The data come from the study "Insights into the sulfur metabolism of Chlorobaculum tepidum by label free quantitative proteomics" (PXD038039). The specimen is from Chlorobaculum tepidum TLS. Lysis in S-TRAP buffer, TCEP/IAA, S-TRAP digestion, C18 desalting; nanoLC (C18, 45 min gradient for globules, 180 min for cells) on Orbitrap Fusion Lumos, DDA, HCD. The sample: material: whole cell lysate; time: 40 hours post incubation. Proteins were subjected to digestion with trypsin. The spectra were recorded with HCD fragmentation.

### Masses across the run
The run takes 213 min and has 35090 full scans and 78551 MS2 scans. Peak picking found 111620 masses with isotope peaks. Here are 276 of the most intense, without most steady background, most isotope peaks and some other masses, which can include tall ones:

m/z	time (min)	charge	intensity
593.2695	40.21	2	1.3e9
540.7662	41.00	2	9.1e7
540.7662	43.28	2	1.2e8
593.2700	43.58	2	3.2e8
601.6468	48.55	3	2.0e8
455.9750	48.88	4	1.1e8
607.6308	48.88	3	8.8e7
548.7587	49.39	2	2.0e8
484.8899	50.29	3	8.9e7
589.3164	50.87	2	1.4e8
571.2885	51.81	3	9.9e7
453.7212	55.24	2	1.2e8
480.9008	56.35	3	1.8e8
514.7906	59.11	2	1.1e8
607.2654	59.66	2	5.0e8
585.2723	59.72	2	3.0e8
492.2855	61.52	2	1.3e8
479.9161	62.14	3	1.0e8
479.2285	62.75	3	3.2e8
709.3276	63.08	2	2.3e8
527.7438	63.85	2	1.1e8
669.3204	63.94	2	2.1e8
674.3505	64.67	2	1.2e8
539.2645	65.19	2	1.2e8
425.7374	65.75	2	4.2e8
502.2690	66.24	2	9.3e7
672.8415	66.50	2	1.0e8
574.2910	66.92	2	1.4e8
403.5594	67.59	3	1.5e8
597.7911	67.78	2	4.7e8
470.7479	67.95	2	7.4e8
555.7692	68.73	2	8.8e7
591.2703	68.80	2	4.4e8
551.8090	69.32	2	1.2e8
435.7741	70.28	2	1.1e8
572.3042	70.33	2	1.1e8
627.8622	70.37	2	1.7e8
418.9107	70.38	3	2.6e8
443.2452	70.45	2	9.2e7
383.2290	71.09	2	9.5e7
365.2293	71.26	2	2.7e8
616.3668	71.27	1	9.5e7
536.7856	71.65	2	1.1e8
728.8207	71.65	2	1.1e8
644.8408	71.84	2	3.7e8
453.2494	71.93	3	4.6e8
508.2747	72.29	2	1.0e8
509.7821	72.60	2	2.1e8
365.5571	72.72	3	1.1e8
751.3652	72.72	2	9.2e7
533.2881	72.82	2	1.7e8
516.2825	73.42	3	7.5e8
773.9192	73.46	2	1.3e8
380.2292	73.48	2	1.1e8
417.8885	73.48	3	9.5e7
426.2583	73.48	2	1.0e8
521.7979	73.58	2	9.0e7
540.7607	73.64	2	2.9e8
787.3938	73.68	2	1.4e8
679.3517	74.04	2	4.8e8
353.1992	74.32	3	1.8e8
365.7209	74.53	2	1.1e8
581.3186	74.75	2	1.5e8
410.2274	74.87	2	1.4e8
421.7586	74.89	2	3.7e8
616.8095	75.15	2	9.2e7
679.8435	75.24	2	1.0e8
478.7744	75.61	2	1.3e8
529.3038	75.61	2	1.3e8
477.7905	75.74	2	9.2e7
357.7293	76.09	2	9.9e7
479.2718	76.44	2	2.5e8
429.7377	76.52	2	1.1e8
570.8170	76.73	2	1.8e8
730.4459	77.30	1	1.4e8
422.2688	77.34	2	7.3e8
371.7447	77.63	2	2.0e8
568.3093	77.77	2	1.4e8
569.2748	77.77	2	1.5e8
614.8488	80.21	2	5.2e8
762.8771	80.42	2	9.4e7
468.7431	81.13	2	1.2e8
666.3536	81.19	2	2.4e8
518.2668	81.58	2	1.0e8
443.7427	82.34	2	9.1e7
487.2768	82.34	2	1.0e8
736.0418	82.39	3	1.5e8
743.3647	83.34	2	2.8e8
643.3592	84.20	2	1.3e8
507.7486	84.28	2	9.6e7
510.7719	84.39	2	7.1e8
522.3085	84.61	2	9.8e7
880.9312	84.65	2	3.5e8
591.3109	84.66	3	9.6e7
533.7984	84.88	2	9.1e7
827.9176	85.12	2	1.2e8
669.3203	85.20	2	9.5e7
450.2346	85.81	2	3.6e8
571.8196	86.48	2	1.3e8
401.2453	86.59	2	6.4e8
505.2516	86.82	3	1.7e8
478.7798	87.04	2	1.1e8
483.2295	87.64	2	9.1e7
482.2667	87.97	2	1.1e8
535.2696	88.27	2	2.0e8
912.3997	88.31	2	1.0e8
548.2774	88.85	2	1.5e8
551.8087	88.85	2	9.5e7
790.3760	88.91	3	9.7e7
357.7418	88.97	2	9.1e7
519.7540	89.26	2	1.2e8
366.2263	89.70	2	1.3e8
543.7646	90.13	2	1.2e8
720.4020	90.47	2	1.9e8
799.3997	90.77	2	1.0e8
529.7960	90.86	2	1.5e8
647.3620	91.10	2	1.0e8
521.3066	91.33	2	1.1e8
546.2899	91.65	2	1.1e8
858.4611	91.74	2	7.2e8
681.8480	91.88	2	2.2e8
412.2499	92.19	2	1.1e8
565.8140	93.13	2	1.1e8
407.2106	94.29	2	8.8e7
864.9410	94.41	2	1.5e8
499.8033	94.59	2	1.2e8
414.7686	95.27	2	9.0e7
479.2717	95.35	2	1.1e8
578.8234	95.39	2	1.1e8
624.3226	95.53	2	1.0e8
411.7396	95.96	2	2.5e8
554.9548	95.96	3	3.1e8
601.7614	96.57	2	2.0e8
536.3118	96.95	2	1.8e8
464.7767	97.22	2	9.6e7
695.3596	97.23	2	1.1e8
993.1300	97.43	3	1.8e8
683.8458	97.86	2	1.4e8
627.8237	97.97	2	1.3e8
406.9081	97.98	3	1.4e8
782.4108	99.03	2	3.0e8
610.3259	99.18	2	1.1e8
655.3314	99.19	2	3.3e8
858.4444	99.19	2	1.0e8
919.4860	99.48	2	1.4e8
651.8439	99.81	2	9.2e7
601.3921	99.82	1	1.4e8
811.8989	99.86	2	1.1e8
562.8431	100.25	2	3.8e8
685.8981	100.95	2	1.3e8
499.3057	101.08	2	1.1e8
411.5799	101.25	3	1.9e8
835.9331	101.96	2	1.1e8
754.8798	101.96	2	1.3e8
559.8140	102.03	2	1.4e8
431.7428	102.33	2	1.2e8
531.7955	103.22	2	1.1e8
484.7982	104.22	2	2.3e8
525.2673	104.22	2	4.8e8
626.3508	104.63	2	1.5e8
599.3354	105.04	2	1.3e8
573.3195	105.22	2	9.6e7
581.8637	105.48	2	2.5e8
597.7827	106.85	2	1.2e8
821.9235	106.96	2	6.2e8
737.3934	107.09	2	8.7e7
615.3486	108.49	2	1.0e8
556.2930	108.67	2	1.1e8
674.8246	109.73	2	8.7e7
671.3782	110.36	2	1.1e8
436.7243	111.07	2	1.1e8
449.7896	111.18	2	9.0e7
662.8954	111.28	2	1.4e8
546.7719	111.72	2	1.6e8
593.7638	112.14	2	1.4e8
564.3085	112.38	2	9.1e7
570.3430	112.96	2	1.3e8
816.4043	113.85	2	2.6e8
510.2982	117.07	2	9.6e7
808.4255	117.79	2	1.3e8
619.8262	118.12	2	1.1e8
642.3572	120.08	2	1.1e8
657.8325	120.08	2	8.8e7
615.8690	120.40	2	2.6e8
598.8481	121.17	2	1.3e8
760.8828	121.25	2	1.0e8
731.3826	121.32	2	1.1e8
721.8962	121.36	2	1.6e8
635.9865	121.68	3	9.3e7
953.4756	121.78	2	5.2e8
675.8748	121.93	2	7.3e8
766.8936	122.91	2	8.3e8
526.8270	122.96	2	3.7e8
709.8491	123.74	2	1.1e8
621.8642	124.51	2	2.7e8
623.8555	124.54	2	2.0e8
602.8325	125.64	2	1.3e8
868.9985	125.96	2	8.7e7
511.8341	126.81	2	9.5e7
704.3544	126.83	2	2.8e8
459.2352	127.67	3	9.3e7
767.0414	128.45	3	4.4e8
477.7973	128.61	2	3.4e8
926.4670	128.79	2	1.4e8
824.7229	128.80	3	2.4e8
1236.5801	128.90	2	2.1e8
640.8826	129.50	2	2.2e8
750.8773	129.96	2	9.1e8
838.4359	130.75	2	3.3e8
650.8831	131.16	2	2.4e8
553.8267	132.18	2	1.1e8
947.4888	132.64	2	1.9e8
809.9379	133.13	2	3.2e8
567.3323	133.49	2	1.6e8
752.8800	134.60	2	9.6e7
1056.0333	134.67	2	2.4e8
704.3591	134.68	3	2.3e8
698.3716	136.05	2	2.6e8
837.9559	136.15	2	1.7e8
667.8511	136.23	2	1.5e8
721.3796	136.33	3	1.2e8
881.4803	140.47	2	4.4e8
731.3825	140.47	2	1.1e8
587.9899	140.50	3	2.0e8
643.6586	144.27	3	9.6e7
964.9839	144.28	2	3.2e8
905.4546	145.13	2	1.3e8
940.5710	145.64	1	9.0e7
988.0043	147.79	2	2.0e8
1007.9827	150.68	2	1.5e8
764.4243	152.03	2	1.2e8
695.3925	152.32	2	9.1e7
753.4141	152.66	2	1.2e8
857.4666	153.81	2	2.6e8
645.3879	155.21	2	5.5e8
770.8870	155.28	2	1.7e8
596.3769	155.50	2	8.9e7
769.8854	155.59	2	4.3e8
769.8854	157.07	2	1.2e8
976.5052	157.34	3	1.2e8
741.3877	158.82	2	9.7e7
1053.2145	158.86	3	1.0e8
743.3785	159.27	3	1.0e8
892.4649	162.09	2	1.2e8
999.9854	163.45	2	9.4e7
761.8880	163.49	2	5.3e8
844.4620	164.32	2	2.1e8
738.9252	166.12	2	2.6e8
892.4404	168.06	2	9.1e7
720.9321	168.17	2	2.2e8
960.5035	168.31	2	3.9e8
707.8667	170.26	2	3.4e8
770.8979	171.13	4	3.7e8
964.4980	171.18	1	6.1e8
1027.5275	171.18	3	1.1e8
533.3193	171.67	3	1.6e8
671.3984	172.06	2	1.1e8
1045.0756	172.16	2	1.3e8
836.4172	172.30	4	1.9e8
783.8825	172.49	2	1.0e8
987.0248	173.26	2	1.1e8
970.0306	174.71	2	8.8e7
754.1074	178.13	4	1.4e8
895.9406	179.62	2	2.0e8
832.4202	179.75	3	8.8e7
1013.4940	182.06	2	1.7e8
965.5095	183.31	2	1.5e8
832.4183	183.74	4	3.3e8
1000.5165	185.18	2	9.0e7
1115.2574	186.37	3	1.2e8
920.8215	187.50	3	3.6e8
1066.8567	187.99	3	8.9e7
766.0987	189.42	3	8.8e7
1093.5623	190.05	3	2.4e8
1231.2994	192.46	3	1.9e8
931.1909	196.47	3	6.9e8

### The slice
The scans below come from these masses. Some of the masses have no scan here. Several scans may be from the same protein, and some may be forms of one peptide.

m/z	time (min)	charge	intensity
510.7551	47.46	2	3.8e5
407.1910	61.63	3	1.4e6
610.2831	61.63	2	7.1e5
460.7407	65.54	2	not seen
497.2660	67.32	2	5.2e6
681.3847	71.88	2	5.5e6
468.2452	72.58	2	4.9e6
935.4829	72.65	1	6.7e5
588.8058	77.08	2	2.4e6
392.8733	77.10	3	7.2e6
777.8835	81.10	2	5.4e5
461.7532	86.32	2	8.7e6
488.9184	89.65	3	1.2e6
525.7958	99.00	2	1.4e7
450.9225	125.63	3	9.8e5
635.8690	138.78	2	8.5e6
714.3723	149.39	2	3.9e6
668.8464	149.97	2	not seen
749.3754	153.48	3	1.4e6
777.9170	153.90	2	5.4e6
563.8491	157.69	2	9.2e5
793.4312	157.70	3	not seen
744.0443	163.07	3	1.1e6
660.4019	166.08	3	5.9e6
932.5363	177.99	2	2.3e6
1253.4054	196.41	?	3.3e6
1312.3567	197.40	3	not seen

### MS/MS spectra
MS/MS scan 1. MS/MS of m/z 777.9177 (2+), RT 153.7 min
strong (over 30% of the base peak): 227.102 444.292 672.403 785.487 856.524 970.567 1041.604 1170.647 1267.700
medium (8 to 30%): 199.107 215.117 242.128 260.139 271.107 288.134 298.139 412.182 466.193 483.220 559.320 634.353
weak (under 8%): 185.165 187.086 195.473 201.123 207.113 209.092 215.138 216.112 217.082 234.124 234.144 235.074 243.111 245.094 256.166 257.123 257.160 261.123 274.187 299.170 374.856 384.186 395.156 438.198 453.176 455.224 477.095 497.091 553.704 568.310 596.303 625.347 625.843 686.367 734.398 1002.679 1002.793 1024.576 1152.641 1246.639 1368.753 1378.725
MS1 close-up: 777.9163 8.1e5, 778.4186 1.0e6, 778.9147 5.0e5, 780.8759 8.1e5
Annotation:
mz,ion
1267.700,y12
1041.604,y10
444.292,y4
672.403,y6
785.487,y7
970.567,y9
227.102,int. PE
1170.647,y11
856.524,y8
634.353,y12++
199.107,int. TP
298.139,int. PEA
559.320,y5
260.139,a2
483.220,int. PEANA
412.182,int. PEAN
288.134,b2
1024.576,y10-NH3
625.843,y12-NH3++
257.123,int. ANA
596.303,int. PEANAI
1368.753,y13
274.187,y2
1152.641,y11-H2O
625.347,y12-H2O++
209.092,int. PE-H2O
299.170,int. NAI
257.160,y2-NH3
Matches:
- WTPEANAILDGIVR: 0.99
Source protein: Chlorophyllide reductase subunit Z (bchZ, Q8KAN1)

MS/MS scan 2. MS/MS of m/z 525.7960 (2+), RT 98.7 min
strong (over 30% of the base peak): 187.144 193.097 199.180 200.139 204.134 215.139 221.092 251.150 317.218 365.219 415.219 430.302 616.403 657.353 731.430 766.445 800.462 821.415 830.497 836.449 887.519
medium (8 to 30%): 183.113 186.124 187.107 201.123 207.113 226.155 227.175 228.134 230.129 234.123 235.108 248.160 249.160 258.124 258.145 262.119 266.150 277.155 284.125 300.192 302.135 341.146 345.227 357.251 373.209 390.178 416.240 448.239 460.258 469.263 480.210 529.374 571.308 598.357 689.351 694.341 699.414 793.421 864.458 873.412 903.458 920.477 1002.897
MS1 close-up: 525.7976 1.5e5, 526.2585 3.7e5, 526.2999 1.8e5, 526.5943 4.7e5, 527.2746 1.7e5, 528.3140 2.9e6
Annotation:
mz,ion
731.430,y7
221.092,b2
887.519,y9
317.218,y3
204.134,y2
193.097,a2
430.302,y4
616.403,y6
415.219,int. DSVI
830.497,y8
284.125,int. VDS-H2O
302.135,int. VDS
300.192,y3-NH3
187.107,y2-NH3
186.124,y2-H2O
529.374,y5
Matches:
- YGVDSVIIGK: 0.99
Source protein: 1-(5-phosphoribosyl)-5-[(5-phosphoribosylamino)methylideneamino] imidazole-4-carboxamide isomerase (hisA, Q8KF55)

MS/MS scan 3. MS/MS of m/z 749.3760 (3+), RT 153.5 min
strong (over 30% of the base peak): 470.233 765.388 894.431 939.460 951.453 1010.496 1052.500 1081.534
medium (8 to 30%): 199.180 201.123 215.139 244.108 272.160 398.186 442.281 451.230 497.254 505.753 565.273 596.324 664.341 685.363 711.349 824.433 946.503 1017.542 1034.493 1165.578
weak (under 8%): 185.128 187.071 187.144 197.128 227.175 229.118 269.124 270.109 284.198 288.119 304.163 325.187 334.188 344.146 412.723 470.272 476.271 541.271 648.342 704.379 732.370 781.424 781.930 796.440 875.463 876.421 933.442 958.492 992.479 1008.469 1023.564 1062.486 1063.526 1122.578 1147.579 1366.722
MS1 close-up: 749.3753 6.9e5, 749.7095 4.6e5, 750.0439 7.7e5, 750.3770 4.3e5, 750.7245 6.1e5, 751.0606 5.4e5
Annotation:
mz,ion
951.453,y8
1052.500,y9
1081.534,b10
939.460,b8
1010.496,b9
470.233,b8++
765.388,y6
894.431,y7
664.341,y5
505.753,b9++
565.273,y4
711.349,b6
824.433,b7
201.123,int. TV
1165.578,y10
497.254,b4
596.324,b5
1017.542,b10-CH4SO
451.230,y3
272.160,int. LTG
946.503,b9-CH4SO
398.186,b3
215.139,int. LT
1034.493,y9-H2O
933.442,y8-H2O
1147.579,y10-H2O
304.163,y2
187.071,int. DA
288.119,int. TGE
876.421,y7-H2O
875.463,b8-CH4SO
229.118,int. DL
732.370,b14-H2O++
197.128,b2-CH4SO
187.144,int. LT-CO
648.342,b12++
270.109,int. TGE-H2O
796.440,a7
541.271,b10++
344.146,int. DLD
185.128,int. AL
334.188,b3-CH4SO
412.723,b7++
992.479,b9-H2O
1063.526,b10-H2O
Matches:
- M[Oxidation]IHVVDLDAALTGETVNFER: 0.99
Source protein: 1-(5-phosphoribosyl)-5-[(5-phosphoribosylamino)methylideneamino] imidazole-4-carboxamide isomerase (hisA, Q8KF55)

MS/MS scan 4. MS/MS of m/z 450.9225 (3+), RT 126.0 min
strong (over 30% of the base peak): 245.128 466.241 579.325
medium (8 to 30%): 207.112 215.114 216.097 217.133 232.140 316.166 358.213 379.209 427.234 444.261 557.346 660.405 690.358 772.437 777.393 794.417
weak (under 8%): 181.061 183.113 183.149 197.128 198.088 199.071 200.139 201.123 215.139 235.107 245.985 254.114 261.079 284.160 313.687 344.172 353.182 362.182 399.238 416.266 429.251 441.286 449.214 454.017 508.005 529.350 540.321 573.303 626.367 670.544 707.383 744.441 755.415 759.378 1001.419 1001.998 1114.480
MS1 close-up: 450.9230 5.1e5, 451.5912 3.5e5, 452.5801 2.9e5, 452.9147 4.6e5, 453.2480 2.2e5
Annotation:
mz,ion
466.241,y4
579.325,y5
245.128,int. PF
444.261,b4
358.213,int. PFI
379.209,y3
690.358,y6-NH3
232.140,y2
207.112,int. SF-CO
215.114,y2-NH3
216.097,int. SQ
427.234,b4-NH3
217.133,int. PF-CO
794.417,y7
772.437,b7
316.166,int. APF
777.393,y7-NH3
557.346,b5
707.383,y6
201.123,int. IS
429.251,int. APFI
362.182,y3-NH3
573.303,int. PFISQ
449.214,y4-NH3
235.107,int. SF
529.350,a5
540.321,b5-NH3
313.687,b6-H2O++
626.367,b6-H2O
755.415,b7-NH3
744.441,a7
183.113,b2-NH3
200.139,b2
416.266,a4
198.088,int. SQ-H2O
Matches:
- KAPFISQISFGR: 0.99
Source protein: Chlorophyllide reductase subunit Z (bchZ, Q8KAN1)

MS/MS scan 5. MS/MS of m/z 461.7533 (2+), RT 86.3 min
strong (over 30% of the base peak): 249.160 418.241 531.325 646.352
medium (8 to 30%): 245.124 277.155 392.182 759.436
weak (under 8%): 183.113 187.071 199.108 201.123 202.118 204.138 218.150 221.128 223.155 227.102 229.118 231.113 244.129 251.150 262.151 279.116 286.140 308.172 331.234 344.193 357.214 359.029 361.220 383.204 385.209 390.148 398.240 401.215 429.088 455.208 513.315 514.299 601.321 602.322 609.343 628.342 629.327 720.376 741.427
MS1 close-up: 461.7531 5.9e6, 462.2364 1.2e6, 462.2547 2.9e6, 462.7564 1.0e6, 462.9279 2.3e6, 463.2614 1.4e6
Annotation:
mz,ion
646.352,y6
249.160,a2
531.325,y5
418.241,y4
759.436,y7
392.182,b3
277.155,b2
245.124,y2-NH3
286.140,int. DIG
201.123,int. LD-CO
229.118,int. LD
401.215,y4-NH3
262.151,y2
628.342,y6-H2O
629.327,y6-NH3
361.220,y3
244.129,int. GVS
385.209,int. DIGV
357.214,int. IGVS
514.299,y5-NH3
513.315,y5-H2O
344.193,y3-NH3
741.427,y7-H2O
Matches:
- YLDIGVSR: 0.99
Source protein: 1-(5-phosphoribosyl)-5-[(5-phosphoribosylamino)methylideneamino] imidazole-4-carboxamide isomerase (hisA, Q8KF55)

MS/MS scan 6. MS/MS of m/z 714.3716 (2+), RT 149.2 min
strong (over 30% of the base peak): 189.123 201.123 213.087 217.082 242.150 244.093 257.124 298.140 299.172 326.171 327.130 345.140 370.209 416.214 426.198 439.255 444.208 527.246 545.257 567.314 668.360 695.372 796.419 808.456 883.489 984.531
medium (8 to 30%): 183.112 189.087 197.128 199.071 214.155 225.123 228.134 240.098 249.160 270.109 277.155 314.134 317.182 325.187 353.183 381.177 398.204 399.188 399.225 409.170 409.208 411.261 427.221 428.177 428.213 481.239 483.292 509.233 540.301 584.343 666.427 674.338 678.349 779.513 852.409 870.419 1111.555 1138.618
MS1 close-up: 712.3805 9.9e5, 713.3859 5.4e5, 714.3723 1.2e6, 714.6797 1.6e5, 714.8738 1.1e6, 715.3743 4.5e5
Annotation:
mz,ion
345.140,b4
327.130,b4-H2O
326.171,int. PDI
567.314,int. PDILQ
426.198,b5-H2O
695.372,int. PDILQQ
189.123,y2
883.489,y8
527.246,b6-H2O
370.209,int. LQQ
244.093,b3
444.208,b5
299.172,y3-H2O
545.257,b6
439.255,int. PDIL
416.214,a5
984.531,y9
427.221,int. TPDI
314.134,int. TPD
317.182,y3
483.292,int. ILQQ
852.409,b9-H2O
428.213,y4-NH3
870.419,b9
399.225,int. TVTP
1111.555,b11
Matches:
- GADTVTPDILQQLG: 0.99
Source protein: Chlorophyllide reductase subunit Z (bchZ, Q8KAN1)

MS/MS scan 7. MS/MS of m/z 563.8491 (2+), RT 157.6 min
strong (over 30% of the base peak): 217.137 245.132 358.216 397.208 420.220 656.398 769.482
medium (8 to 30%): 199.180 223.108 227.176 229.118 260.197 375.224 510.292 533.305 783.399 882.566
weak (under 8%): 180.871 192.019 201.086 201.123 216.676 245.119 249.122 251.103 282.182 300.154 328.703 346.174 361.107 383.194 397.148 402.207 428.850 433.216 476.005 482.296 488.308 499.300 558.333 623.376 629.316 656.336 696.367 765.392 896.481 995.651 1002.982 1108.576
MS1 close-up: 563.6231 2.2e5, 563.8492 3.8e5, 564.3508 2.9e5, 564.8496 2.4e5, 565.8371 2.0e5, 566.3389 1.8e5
Annotation:
mz,ion
656.398,y6
217.137,a2
245.132,b2
397.208,int. PAID
769.482,y7
358.216,b3
882.566,y8
510.292,int. PAIDI
199.180,int. LI-CO
375.224,y3
260.197,y2
227.176,int. LI
328.703,y6++
282.182,int. IPA
995.651,y9
488.308,y4
300.154,int. AID
Matches:
- MLIIPAIDIK: 0.99
Source protein: 1-(5-phosphoribosyl)-5-[(5-phosphoribosylamino)methylideneamino] imidazole-4-carboxamide isomerase (hisA, Q8KF55)
Looks chimeric with: IDTALDYLSYLGTSR/3 at m/z 563.29, with b2 229.118, y4 420.220, y5 533.305, b6 629.316, y6 696.367, y7 783.399, y8 896.481

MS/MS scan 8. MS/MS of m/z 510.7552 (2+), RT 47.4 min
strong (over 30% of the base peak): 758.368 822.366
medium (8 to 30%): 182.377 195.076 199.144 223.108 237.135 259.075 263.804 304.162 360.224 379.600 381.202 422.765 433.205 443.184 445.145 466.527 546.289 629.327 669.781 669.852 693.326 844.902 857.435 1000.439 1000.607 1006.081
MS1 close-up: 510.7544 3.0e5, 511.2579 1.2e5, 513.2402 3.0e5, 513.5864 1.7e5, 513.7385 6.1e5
Annotation:
mz,ion
758.368,y6-CH4SO
822.366,y6
304.162,y2
693.326,y5
199.144,b2
857.435,y7-CH4SO
433.205,y3
629.327,y5-CH4SO
546.289,y4
Matches:
- VVEM[Oxidation]IEER: 0.99
Source protein: DUF3856 domain-containing protein (CT2138, Q8KAL8)

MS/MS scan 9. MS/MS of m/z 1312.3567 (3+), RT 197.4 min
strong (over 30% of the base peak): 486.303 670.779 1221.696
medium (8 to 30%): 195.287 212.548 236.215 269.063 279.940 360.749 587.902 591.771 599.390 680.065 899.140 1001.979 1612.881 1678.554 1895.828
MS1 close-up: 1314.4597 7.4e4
Annotation:
mz,ion
486.303,y4
1221.696,y10
599.390,y5
1612.881,y13
Matches:
- ALGTPFM[Oxidation]GHSGVVWLVQEIVNALYDTLFNFLPITR: 0.60
Source protein: Chlorophyllide reductase subunit Z (bchZ, Q8KAN1), if the peptide is right

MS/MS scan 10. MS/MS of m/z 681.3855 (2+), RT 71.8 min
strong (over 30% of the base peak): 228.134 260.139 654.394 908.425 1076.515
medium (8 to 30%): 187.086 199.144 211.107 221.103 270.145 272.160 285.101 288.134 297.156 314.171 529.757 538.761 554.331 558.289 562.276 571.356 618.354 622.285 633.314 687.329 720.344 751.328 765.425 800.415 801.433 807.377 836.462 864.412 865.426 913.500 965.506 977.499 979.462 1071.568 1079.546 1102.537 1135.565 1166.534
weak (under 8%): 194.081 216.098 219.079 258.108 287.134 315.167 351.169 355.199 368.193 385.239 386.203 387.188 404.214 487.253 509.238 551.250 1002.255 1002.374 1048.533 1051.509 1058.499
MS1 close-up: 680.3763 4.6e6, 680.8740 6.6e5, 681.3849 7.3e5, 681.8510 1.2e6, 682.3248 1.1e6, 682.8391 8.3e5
Annotation: nothing assigned
Matches: no peptide assigned
Seems to contain ions of: VQSALLEAM[Oxidation]QEK/2 at m/z 681.85, with b2 228.134, b3 315.167, b4 386.203, y3 404.214, y4 551.250, y5 622.285, y6 751.328, y7 864.412, y8 977.499, y9 1048.533, y10 1135.565

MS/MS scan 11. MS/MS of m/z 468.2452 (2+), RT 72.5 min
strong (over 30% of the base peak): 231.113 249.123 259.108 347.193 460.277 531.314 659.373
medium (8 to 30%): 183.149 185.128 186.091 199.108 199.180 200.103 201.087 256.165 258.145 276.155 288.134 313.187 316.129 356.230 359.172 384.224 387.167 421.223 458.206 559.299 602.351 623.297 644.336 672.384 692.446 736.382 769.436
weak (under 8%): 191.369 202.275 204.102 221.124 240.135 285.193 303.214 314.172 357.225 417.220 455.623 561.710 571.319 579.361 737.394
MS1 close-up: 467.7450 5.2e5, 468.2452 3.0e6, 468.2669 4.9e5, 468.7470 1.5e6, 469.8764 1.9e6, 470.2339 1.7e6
Annotation:
mz,ion
659.373,y7
531.314,y5
249.123,a2
259.108,b2-H2O
347.193,y3
460.277,y4
258.145,y2-H2O
200.103,int. GAA
276.155,y2
316.129,b3-H2O
387.167,b4-H2O
256.165,int. AAL
602.351,y6
185.128,int. AL
201.087,int. AE
458.206,b5-H2O
313.187,int. GAAL
314.172,int. LAE
Matches:
- EFGAALAEK: 0.99
Source protein: Chlorophyllide reductase subunit Z (bchZ, Q8KAN1)

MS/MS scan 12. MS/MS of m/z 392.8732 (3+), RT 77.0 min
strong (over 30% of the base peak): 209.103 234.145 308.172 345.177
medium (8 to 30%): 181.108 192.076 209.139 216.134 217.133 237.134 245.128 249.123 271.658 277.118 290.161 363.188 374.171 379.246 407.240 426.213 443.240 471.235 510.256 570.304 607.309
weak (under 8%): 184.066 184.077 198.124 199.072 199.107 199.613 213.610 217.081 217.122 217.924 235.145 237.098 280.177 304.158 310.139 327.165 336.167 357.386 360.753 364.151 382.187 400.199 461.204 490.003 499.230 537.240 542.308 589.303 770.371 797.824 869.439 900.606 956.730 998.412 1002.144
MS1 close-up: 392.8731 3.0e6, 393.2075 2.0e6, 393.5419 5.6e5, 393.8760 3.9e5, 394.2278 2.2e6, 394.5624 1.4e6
Annotation:
mz,ion
308.172,b3
234.145,y2
345.177,y3-H2O
209.103,int. AH
510.256,y4
607.309,y5
407.240,b4
217.133,int. PF-CO
245.128,int. PF
570.304,b5
363.188,y3
374.171,int. PFE
237.134,int. HV
209.139,int. HV-CO
216.134,y2-H2O
181.108,int. AH-CO
379.246,a4
290.161,b3-H2O
249.123,int. FE-CO
471.235,int. AHVY
277.118,int. FE
770.371,y6
542.308,a5
461.204,int. PFES
400.199,int. HVY
304.158,y5++
869.439,y7
235.145,y2 M+1
589.303,y5-H2O
199.072,int. ES-H2O
280.177,a3
217.081,int. ES
364.151,int. FES
Matches:
- VAHVYPFESK: 0.99
Source protein: Chlorophyllide reductase subunit Z (bchZ, Q8KAN1)

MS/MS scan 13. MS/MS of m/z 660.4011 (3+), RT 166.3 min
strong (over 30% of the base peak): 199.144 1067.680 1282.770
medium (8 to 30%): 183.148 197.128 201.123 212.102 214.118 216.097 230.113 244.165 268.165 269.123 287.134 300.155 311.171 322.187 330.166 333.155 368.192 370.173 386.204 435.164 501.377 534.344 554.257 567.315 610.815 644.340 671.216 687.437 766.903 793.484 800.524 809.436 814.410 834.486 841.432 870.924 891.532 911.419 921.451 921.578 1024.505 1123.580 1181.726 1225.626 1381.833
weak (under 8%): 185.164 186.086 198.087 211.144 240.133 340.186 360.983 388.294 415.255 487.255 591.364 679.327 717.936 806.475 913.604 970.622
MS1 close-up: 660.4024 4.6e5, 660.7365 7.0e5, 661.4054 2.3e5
Annotation:
mz,ion
1067.680,y10
199.144,b2
1282.770,y12
287.134,int. GSAA
800.524,y7
1181.726,y11
534.344,y10++
687.437,y6
501.377,y4
386.204,int. AVTN
216.097,int. TN
834.486,y17++
268.165,int. PGL
1381.833,y13
300.155,int. IAD
567.315,int. PGLIAD
201.123,int. VT
269.123,int. NPG
370.173,int. TNPG
230.113,int. SAA
212.102,int. NP
198.087,int. TN-H2O
970.622,y9
388.294,y3
591.364,y11++
913.604,y8
717.936,y14-H2O++
Matches:
- VVIGSAAVTNPGLIADLLKK: 0.99
Source protein: 1-(5-phosphoribosyl)-5-[(5-phosphoribosylamino)methylideneamino] imidazole-4-carboxamide isomerase (hisA, Q8KF55)

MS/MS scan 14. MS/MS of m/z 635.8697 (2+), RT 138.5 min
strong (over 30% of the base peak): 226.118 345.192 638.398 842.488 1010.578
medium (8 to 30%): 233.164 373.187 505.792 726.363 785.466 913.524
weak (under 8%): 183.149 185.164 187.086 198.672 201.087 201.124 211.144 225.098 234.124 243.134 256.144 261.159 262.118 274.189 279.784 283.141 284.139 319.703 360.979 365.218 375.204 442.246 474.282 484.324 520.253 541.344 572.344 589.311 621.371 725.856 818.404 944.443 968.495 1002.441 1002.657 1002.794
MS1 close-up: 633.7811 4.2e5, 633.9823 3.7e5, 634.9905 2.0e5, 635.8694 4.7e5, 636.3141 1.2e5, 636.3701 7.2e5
Annotation:
mz,ion
638.398,y6
1010.578,y10
842.488,y8
226.118,int. PAG
233.164,a2
913.524,y9
373.187,int. PAGF
505.792,y10++
785.466,y7
261.159,b2
319.703,y6++
541.344,y5
621.371,y6-NH3
484.324,y4
183.149,int. IP-CO
274.189,y2
365.218,int. PGPI
211.144,int. IP
Matches:
- FIPAGFPGPIVR: 0.99
Source protein: Chlorophyllide reductase subunit Z (bchZ, Q8KAN1)
Looks chimeric with: TAPWPANEAELHDLWR/3 at m/z 635.98, with y3 474.282, y4 589.311, y5 726.363, y7 968.495

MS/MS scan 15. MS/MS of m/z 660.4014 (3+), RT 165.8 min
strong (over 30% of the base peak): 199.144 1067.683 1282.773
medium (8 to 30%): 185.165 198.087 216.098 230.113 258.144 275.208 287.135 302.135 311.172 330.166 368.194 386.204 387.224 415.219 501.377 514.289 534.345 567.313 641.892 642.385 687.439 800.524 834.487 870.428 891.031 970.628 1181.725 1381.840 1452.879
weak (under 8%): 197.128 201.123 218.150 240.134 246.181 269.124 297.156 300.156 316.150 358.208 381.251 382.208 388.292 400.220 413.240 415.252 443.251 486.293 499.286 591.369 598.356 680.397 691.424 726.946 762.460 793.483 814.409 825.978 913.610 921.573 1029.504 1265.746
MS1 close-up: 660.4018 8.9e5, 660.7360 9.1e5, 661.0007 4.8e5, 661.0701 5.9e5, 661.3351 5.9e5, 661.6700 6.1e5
Same precursor as scan 13. Shared peaks include scan 13's y9, y10, y10++, y11, y11++, y12, y13 and y17++.
Annotation:
mz,ion
1067.683,y10
199.144,b2
1282.773,y12
534.345,y10++
1181.725,y11
800.524,y7
287.135,int. GSAA
687.439,y6
1381.840,y13
970.628,y9
834.487,y17++
386.204,int. AVTN
216.098,int. TN
641.892,y12++
567.313,int. PGLIAD
275.208,y2
891.031,y18++
198.087,int. TN-H2O
258.144,int. IGS
501.377,y4
230.113,int. SAA
1452.879,y14
726.946,y14++
825.978,y17-NH3++
201.123,int. VT
1265.746,y12-NH3
691.424,y13++
913.610,y8
240.134,int. IGS-H2O
413.240,int. LIAD
300.156,int. IAD
269.124,int. NPG
382.208,int. NPGL
381.251,int. PGLI
591.369,y11++
762.460,y15++
388.292,y3
598.356,b7
Matches:
- VVIGSAAVTNPGLIADLLKK: 0.99
Source protein: 1-(5-phosphoribosyl)-5-[(5-phosphoribosylamino)methylideneamino] imidazole-4-carboxamide isomerase (hisA, Q8KF55)

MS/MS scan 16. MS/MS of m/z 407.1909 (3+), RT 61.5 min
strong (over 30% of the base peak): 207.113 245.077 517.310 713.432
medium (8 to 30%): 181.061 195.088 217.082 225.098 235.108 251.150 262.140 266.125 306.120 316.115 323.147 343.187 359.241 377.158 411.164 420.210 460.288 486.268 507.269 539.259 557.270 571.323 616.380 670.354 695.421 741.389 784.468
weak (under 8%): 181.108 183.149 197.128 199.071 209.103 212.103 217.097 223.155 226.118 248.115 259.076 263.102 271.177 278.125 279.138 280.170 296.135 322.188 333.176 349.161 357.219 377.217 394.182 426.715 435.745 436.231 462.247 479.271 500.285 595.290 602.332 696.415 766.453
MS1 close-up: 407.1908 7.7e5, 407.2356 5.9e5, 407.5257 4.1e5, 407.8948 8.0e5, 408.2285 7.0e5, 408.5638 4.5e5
Annotation:
mz,ion
207.113,a2
557.270,y5
420.210,y4
741.389,y7
411.164,int. HSAD
235.108,b2
316.115,int. DEA
539.259,y5-H2O
670.354,y6
262.140,y2
278.125,int. HSA-H2O
279.138,y5++
333.176,y3
296.135,int. HSA
217.097,b2-H2O
426.715,y8-H2O++
322.188,int. ALH
Matches:
- SFDEALHSADK: 0.99
Source protein: DUF3856 domain-containing protein (CT2138, Q8KAL8)
Looks chimeric with: LQGHAPVGTAIR/3 at m/z 407.24, with y3 359.241, b4 436.231, y4 460.288, b5 507.269, y5 517.310, y6 616.380, y7 713.432, y8 784.468

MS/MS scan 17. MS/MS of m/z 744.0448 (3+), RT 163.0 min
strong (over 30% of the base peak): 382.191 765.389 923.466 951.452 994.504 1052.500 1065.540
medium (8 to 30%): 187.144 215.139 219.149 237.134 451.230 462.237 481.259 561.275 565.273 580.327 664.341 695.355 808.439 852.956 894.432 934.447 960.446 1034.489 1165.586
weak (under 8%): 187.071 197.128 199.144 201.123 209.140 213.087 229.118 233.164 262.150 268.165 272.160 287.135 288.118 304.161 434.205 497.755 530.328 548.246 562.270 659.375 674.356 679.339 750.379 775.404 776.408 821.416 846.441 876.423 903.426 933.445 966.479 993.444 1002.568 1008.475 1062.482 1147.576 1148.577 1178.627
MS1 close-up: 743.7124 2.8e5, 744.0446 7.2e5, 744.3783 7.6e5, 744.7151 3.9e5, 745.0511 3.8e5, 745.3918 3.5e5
Against scan 3, the neutral mass is about 15.99 Da lighter. Shared peaks include scan 3's y3, y4, y5, y6, y7, y8, y9 and y10. Shifted by that mass: scan 3's b3 to 382.191, b4 to 481.259, b5 to 580.327, b6 to 695.355, b7 to 808.439.
Annotation:
mz,ion
951.452,y8
1052.500,y9
994.504,b9
1065.540,b10
923.466,b8
382.191,b3
765.389,y6
894.432,y7
565.273,y4
481.259,b4
664.341,y5
695.355,b6
580.327,b5
451.230,y3
808.439,b7
462.237,b8++
1165.586,y10
1034.489,y9-H2O
215.139,int. LT
187.144,int. LT-CO
237.134,int. HV
199.144,int. VV
933.445,y8-H2O
288.118,int. TGE
497.755,b9++
548.246,y4-NH3
1148.577,y10-H2O M+1
304.161,y2
272.160,int. LTG
209.140,int. HV-CO
1178.627,b11
1147.576,y10-H2O
187.071,int. DA
201.123,int. TV
197.128,int. LT-H2O
229.118,int. DL
287.135,y2-NH3
876.423,y7-H2O
434.205,y3-NH3
Matches:
- MIHVVDLDAALTGETVNFER: 0.99
Source protein: 1-(5-phosphoribosyl)-5-[(5-phosphoribosylamino)methylideneamino] imidazole-4-carboxamide isomerase (hisA, Q8KF55)

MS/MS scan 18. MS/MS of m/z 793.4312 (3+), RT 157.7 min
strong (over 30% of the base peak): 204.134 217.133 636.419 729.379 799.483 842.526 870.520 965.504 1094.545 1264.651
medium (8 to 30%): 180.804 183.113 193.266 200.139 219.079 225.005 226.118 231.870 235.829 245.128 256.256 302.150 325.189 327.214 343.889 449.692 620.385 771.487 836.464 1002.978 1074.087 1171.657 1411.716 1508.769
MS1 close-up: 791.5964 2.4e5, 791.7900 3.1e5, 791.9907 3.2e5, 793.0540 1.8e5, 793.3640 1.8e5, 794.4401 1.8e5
Annotation:
mz,ion
870.520,b8
1094.545,y9
842.526,a8
1264.651,y11
636.419,b6
799.483,b7
965.504,y8
217.133,int. PF-CO
204.134,y2
1171.657,b11
836.464,y7
1508.769,y13
1411.716,y12
302.150,int. PFG
327.214,b3
771.487,a7
245.128,int. PF
620.385,y5
Matches:
- LGRPVLYAPFGIEETDRFIGK: 0.99
Source protein: Chlorophyllide reductase subunit Z (bchZ, Q8KAN1)

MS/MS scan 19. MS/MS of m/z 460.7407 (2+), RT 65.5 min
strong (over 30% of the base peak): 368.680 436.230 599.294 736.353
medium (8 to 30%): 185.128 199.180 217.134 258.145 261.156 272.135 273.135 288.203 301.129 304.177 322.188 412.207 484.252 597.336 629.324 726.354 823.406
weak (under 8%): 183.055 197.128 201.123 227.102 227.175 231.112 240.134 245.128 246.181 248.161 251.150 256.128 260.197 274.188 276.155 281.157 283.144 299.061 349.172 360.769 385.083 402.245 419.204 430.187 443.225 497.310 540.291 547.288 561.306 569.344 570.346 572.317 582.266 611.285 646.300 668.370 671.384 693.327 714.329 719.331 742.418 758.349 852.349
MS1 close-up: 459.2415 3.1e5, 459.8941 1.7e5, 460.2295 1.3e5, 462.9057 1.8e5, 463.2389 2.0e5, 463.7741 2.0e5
Annotation:
mz,ion
599.294,y4
368.680,y5++
736.353,y5
436.230,y3
301.129,int. HY
273.135,int. HY-CO
322.188,b3
185.128,b2
272.135,y2-NH3
304.177,b3-H2O
419.204,y3-NH3
251.150,int. LH
582.266,y4-NH3
719.331,y5-NH3
Matches:
- ALHYFNR: 0.95
Source protein: DUF3856 domain-containing protein (CT2138, Q8KAL8)

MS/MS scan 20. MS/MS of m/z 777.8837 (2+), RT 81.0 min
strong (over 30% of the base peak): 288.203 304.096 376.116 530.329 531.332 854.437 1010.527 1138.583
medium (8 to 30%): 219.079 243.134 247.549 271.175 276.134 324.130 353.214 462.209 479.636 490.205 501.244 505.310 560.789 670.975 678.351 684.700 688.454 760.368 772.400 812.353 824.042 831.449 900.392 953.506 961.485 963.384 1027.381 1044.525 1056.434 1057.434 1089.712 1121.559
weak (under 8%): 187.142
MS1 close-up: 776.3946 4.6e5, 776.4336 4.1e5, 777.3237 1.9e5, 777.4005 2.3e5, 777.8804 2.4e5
Annotation:
mz,ion
1010.527,y9
854.437,y7
304.096,b3
1138.583,y10
953.506,y8
1121.559,y10-NH3
560.789,y10-H2O++
505.310,y4
Matches:
- DGMLQGVGYETTKR: 0.90
Source protein: 1-(5-phosphoribosyl)-5-[(5-phosphoribosylamino)methylideneamino] imidazole-4-carboxamide isomerase (hisA, Q8KF55)

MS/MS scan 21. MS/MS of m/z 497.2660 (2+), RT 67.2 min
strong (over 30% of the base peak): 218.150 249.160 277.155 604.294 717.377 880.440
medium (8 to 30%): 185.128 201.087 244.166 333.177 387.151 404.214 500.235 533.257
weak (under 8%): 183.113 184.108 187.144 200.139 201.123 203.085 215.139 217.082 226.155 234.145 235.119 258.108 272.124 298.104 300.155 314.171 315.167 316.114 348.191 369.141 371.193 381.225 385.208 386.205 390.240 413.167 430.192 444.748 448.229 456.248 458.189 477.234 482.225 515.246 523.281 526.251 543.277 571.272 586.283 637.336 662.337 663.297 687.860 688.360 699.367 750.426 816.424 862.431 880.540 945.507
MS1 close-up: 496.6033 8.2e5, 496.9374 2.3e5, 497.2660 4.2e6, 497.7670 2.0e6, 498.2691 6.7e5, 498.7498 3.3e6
Annotation:
mz,ion
249.160,a2
717.377,y7
604.294,y6
277.155,b2
880.440,y8
218.150,y2
404.214,y4
533.257,y5
333.177,y3
387.151,int. AEAD
201.087,int. AE
185.128,int. LA
316.114,int. EAD
314.171,int. LAE
298.104,int. EAD-H2O
515.246,y5-H2O
272.124,int. AEA
348.191,int. YLA
200.139,y2-H2O
699.367,y7-H2O
201.123,y2-NH3
385.208,int. LAEA
258.108,int. ADA
390.240,b3
386.205,y4-H2O
315.167,y3-H2O
477.234,int. YLAE
862.431,y8-H2O
586.283,y6-H2O
Matches:
- IYLAEADAK: 0.99
Source protein: Chlorophyllide reductase subunit Z (bchZ, Q8KAN1)

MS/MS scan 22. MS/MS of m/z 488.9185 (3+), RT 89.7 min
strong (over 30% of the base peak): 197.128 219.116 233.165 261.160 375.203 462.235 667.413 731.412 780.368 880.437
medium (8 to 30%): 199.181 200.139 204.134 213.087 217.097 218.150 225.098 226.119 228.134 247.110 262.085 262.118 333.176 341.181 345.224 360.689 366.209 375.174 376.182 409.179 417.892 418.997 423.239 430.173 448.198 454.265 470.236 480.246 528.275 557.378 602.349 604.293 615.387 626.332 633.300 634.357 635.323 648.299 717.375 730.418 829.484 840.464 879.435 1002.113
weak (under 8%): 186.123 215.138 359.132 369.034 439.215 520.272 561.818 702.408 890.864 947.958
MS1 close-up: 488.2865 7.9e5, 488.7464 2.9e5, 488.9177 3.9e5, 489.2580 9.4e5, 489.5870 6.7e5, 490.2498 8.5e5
Relative to scan 21, the neutral mass is about 471.22 Da heavier. Shared peaks include scan 21's y2, y3, y6, y7 and y8.
Annotation:
mz,ion
880.437,y8
218.150,y2
200.139,y2-H2O
604.293,y6
333.176,y3
717.375,y7
Matches:
- MPDKIYLAEADAK: 0.90
Source protein: Chlorophyllide reductase subunit Z (bchZ, Q8KAN1)

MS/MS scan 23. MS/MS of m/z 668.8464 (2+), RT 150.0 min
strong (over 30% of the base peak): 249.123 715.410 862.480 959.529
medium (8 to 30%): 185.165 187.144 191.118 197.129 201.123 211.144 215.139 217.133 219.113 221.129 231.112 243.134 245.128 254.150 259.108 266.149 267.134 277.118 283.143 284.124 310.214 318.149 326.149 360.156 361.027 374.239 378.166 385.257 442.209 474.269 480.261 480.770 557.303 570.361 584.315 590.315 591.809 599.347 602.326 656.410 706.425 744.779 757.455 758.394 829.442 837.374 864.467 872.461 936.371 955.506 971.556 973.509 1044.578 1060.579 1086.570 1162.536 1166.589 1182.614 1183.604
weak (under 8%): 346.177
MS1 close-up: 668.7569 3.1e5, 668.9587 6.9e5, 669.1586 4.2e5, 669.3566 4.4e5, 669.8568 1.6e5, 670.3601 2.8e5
Annotation:
mz,ion
959.529,y8
715.410,y6
249.123,a2
862.480,y7
602.326,y5
277.118,b2
1060.579,y9
474.269,y4
584.315,y5-H2O
259.108,b2-H2O
360.156,b3-H2O
378.166,b3
346.177,int. FTP
Matches:
- EFTPFLQALDR: 0.99
Source protein: Uncharacterized protein (CT0759, Q8KED0)

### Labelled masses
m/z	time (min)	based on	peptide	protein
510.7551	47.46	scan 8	VVEM[Oxidation]IEER	DUF3856 domain-containing protein (Q8KAL8)
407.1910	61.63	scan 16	SFDEALHSADK	DUF3856 domain-containing protein (Q8KAL8)
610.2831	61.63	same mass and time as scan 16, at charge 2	SFDEALHSADK	DUF3856 domain-containing protein (Q8KAL8)
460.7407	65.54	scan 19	ALHYFNR	DUF3856 domain-containing protein (Q8KAL8)
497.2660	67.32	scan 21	IYLAEADAK	bchZ
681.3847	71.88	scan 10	unlabelled	-
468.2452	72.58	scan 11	EFGAALAEK	bchZ
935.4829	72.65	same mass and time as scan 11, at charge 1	EFGAALAEK	bchZ
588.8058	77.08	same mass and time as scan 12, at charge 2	VAHVYPFESK	bchZ
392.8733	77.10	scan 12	VAHVYPFESK	bchZ
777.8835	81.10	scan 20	DGMLQGVGYETTKR	hisA
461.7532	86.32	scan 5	YLDIGVSR	hisA
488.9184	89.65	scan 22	MPDKIYLAEADAK	bchZ
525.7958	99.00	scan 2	YGVDSVIIGK	hisA
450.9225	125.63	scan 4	KAPFISQISFGR	bchZ
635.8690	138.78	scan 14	FIPAGFPGPIVR	bchZ
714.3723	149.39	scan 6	GADTVTPDILQQLG	bchZ
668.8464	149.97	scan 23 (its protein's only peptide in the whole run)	EFTPFLQALDR	Uncharacterized protein (Q8KED0) (rests on one peptide)
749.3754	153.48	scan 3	M[Oxidation]IHVVDLDAALTGETVNFER	hisA
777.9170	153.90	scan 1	WTPEANAILDGIVR	bchZ
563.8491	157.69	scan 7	MLIIPAIDIK	hisA
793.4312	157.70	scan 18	LGRPVLYAPFGIEETDRFIGK	bchZ
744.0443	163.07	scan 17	MIHVVDLDAALTGETVNFER	hisA
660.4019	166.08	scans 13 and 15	VVIGSAAVTNPGLIADLLKK	hisA
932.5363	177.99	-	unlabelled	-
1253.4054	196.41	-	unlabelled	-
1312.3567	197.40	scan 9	ALGTPFM[Oxidation]GHSGVVWLVQEIVNALYDTLFNFLPITR (uncertain)	bchZ, if the peptide is right

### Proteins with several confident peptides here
- Scans 1, 4, 6, 11, 12, 14, 18, 21 and 22: 9 peptides of Chlorophyllide reductase subunit Z (bchZ, Q8KAN1). These scans cover residues 187-196, 215-244, 341-353, 356-367, 416-441 and 455-468 of its 468 residues. Scan 9 may belong here too.
- Scans 2, 3, 5, 7, 13, 15, 17 and 20: 6 peptides of 1-(5-phosphoribosyl)-5-[(5-phosphoribosylamino)methylideneamino] imidazole-4-carboxamide isomerase (hisA, Q8KF55). These scans cover residues 1-10, 46-65, 92-119, 172-185 and 215-224 of its 260 residues.
- Scans 8, 16 and 19: 3 peptides of DUF3856 domain-containing protein (CT2138, Q8KAL8). These scans cover residues 71-88 and 127-134 of its 174 residues.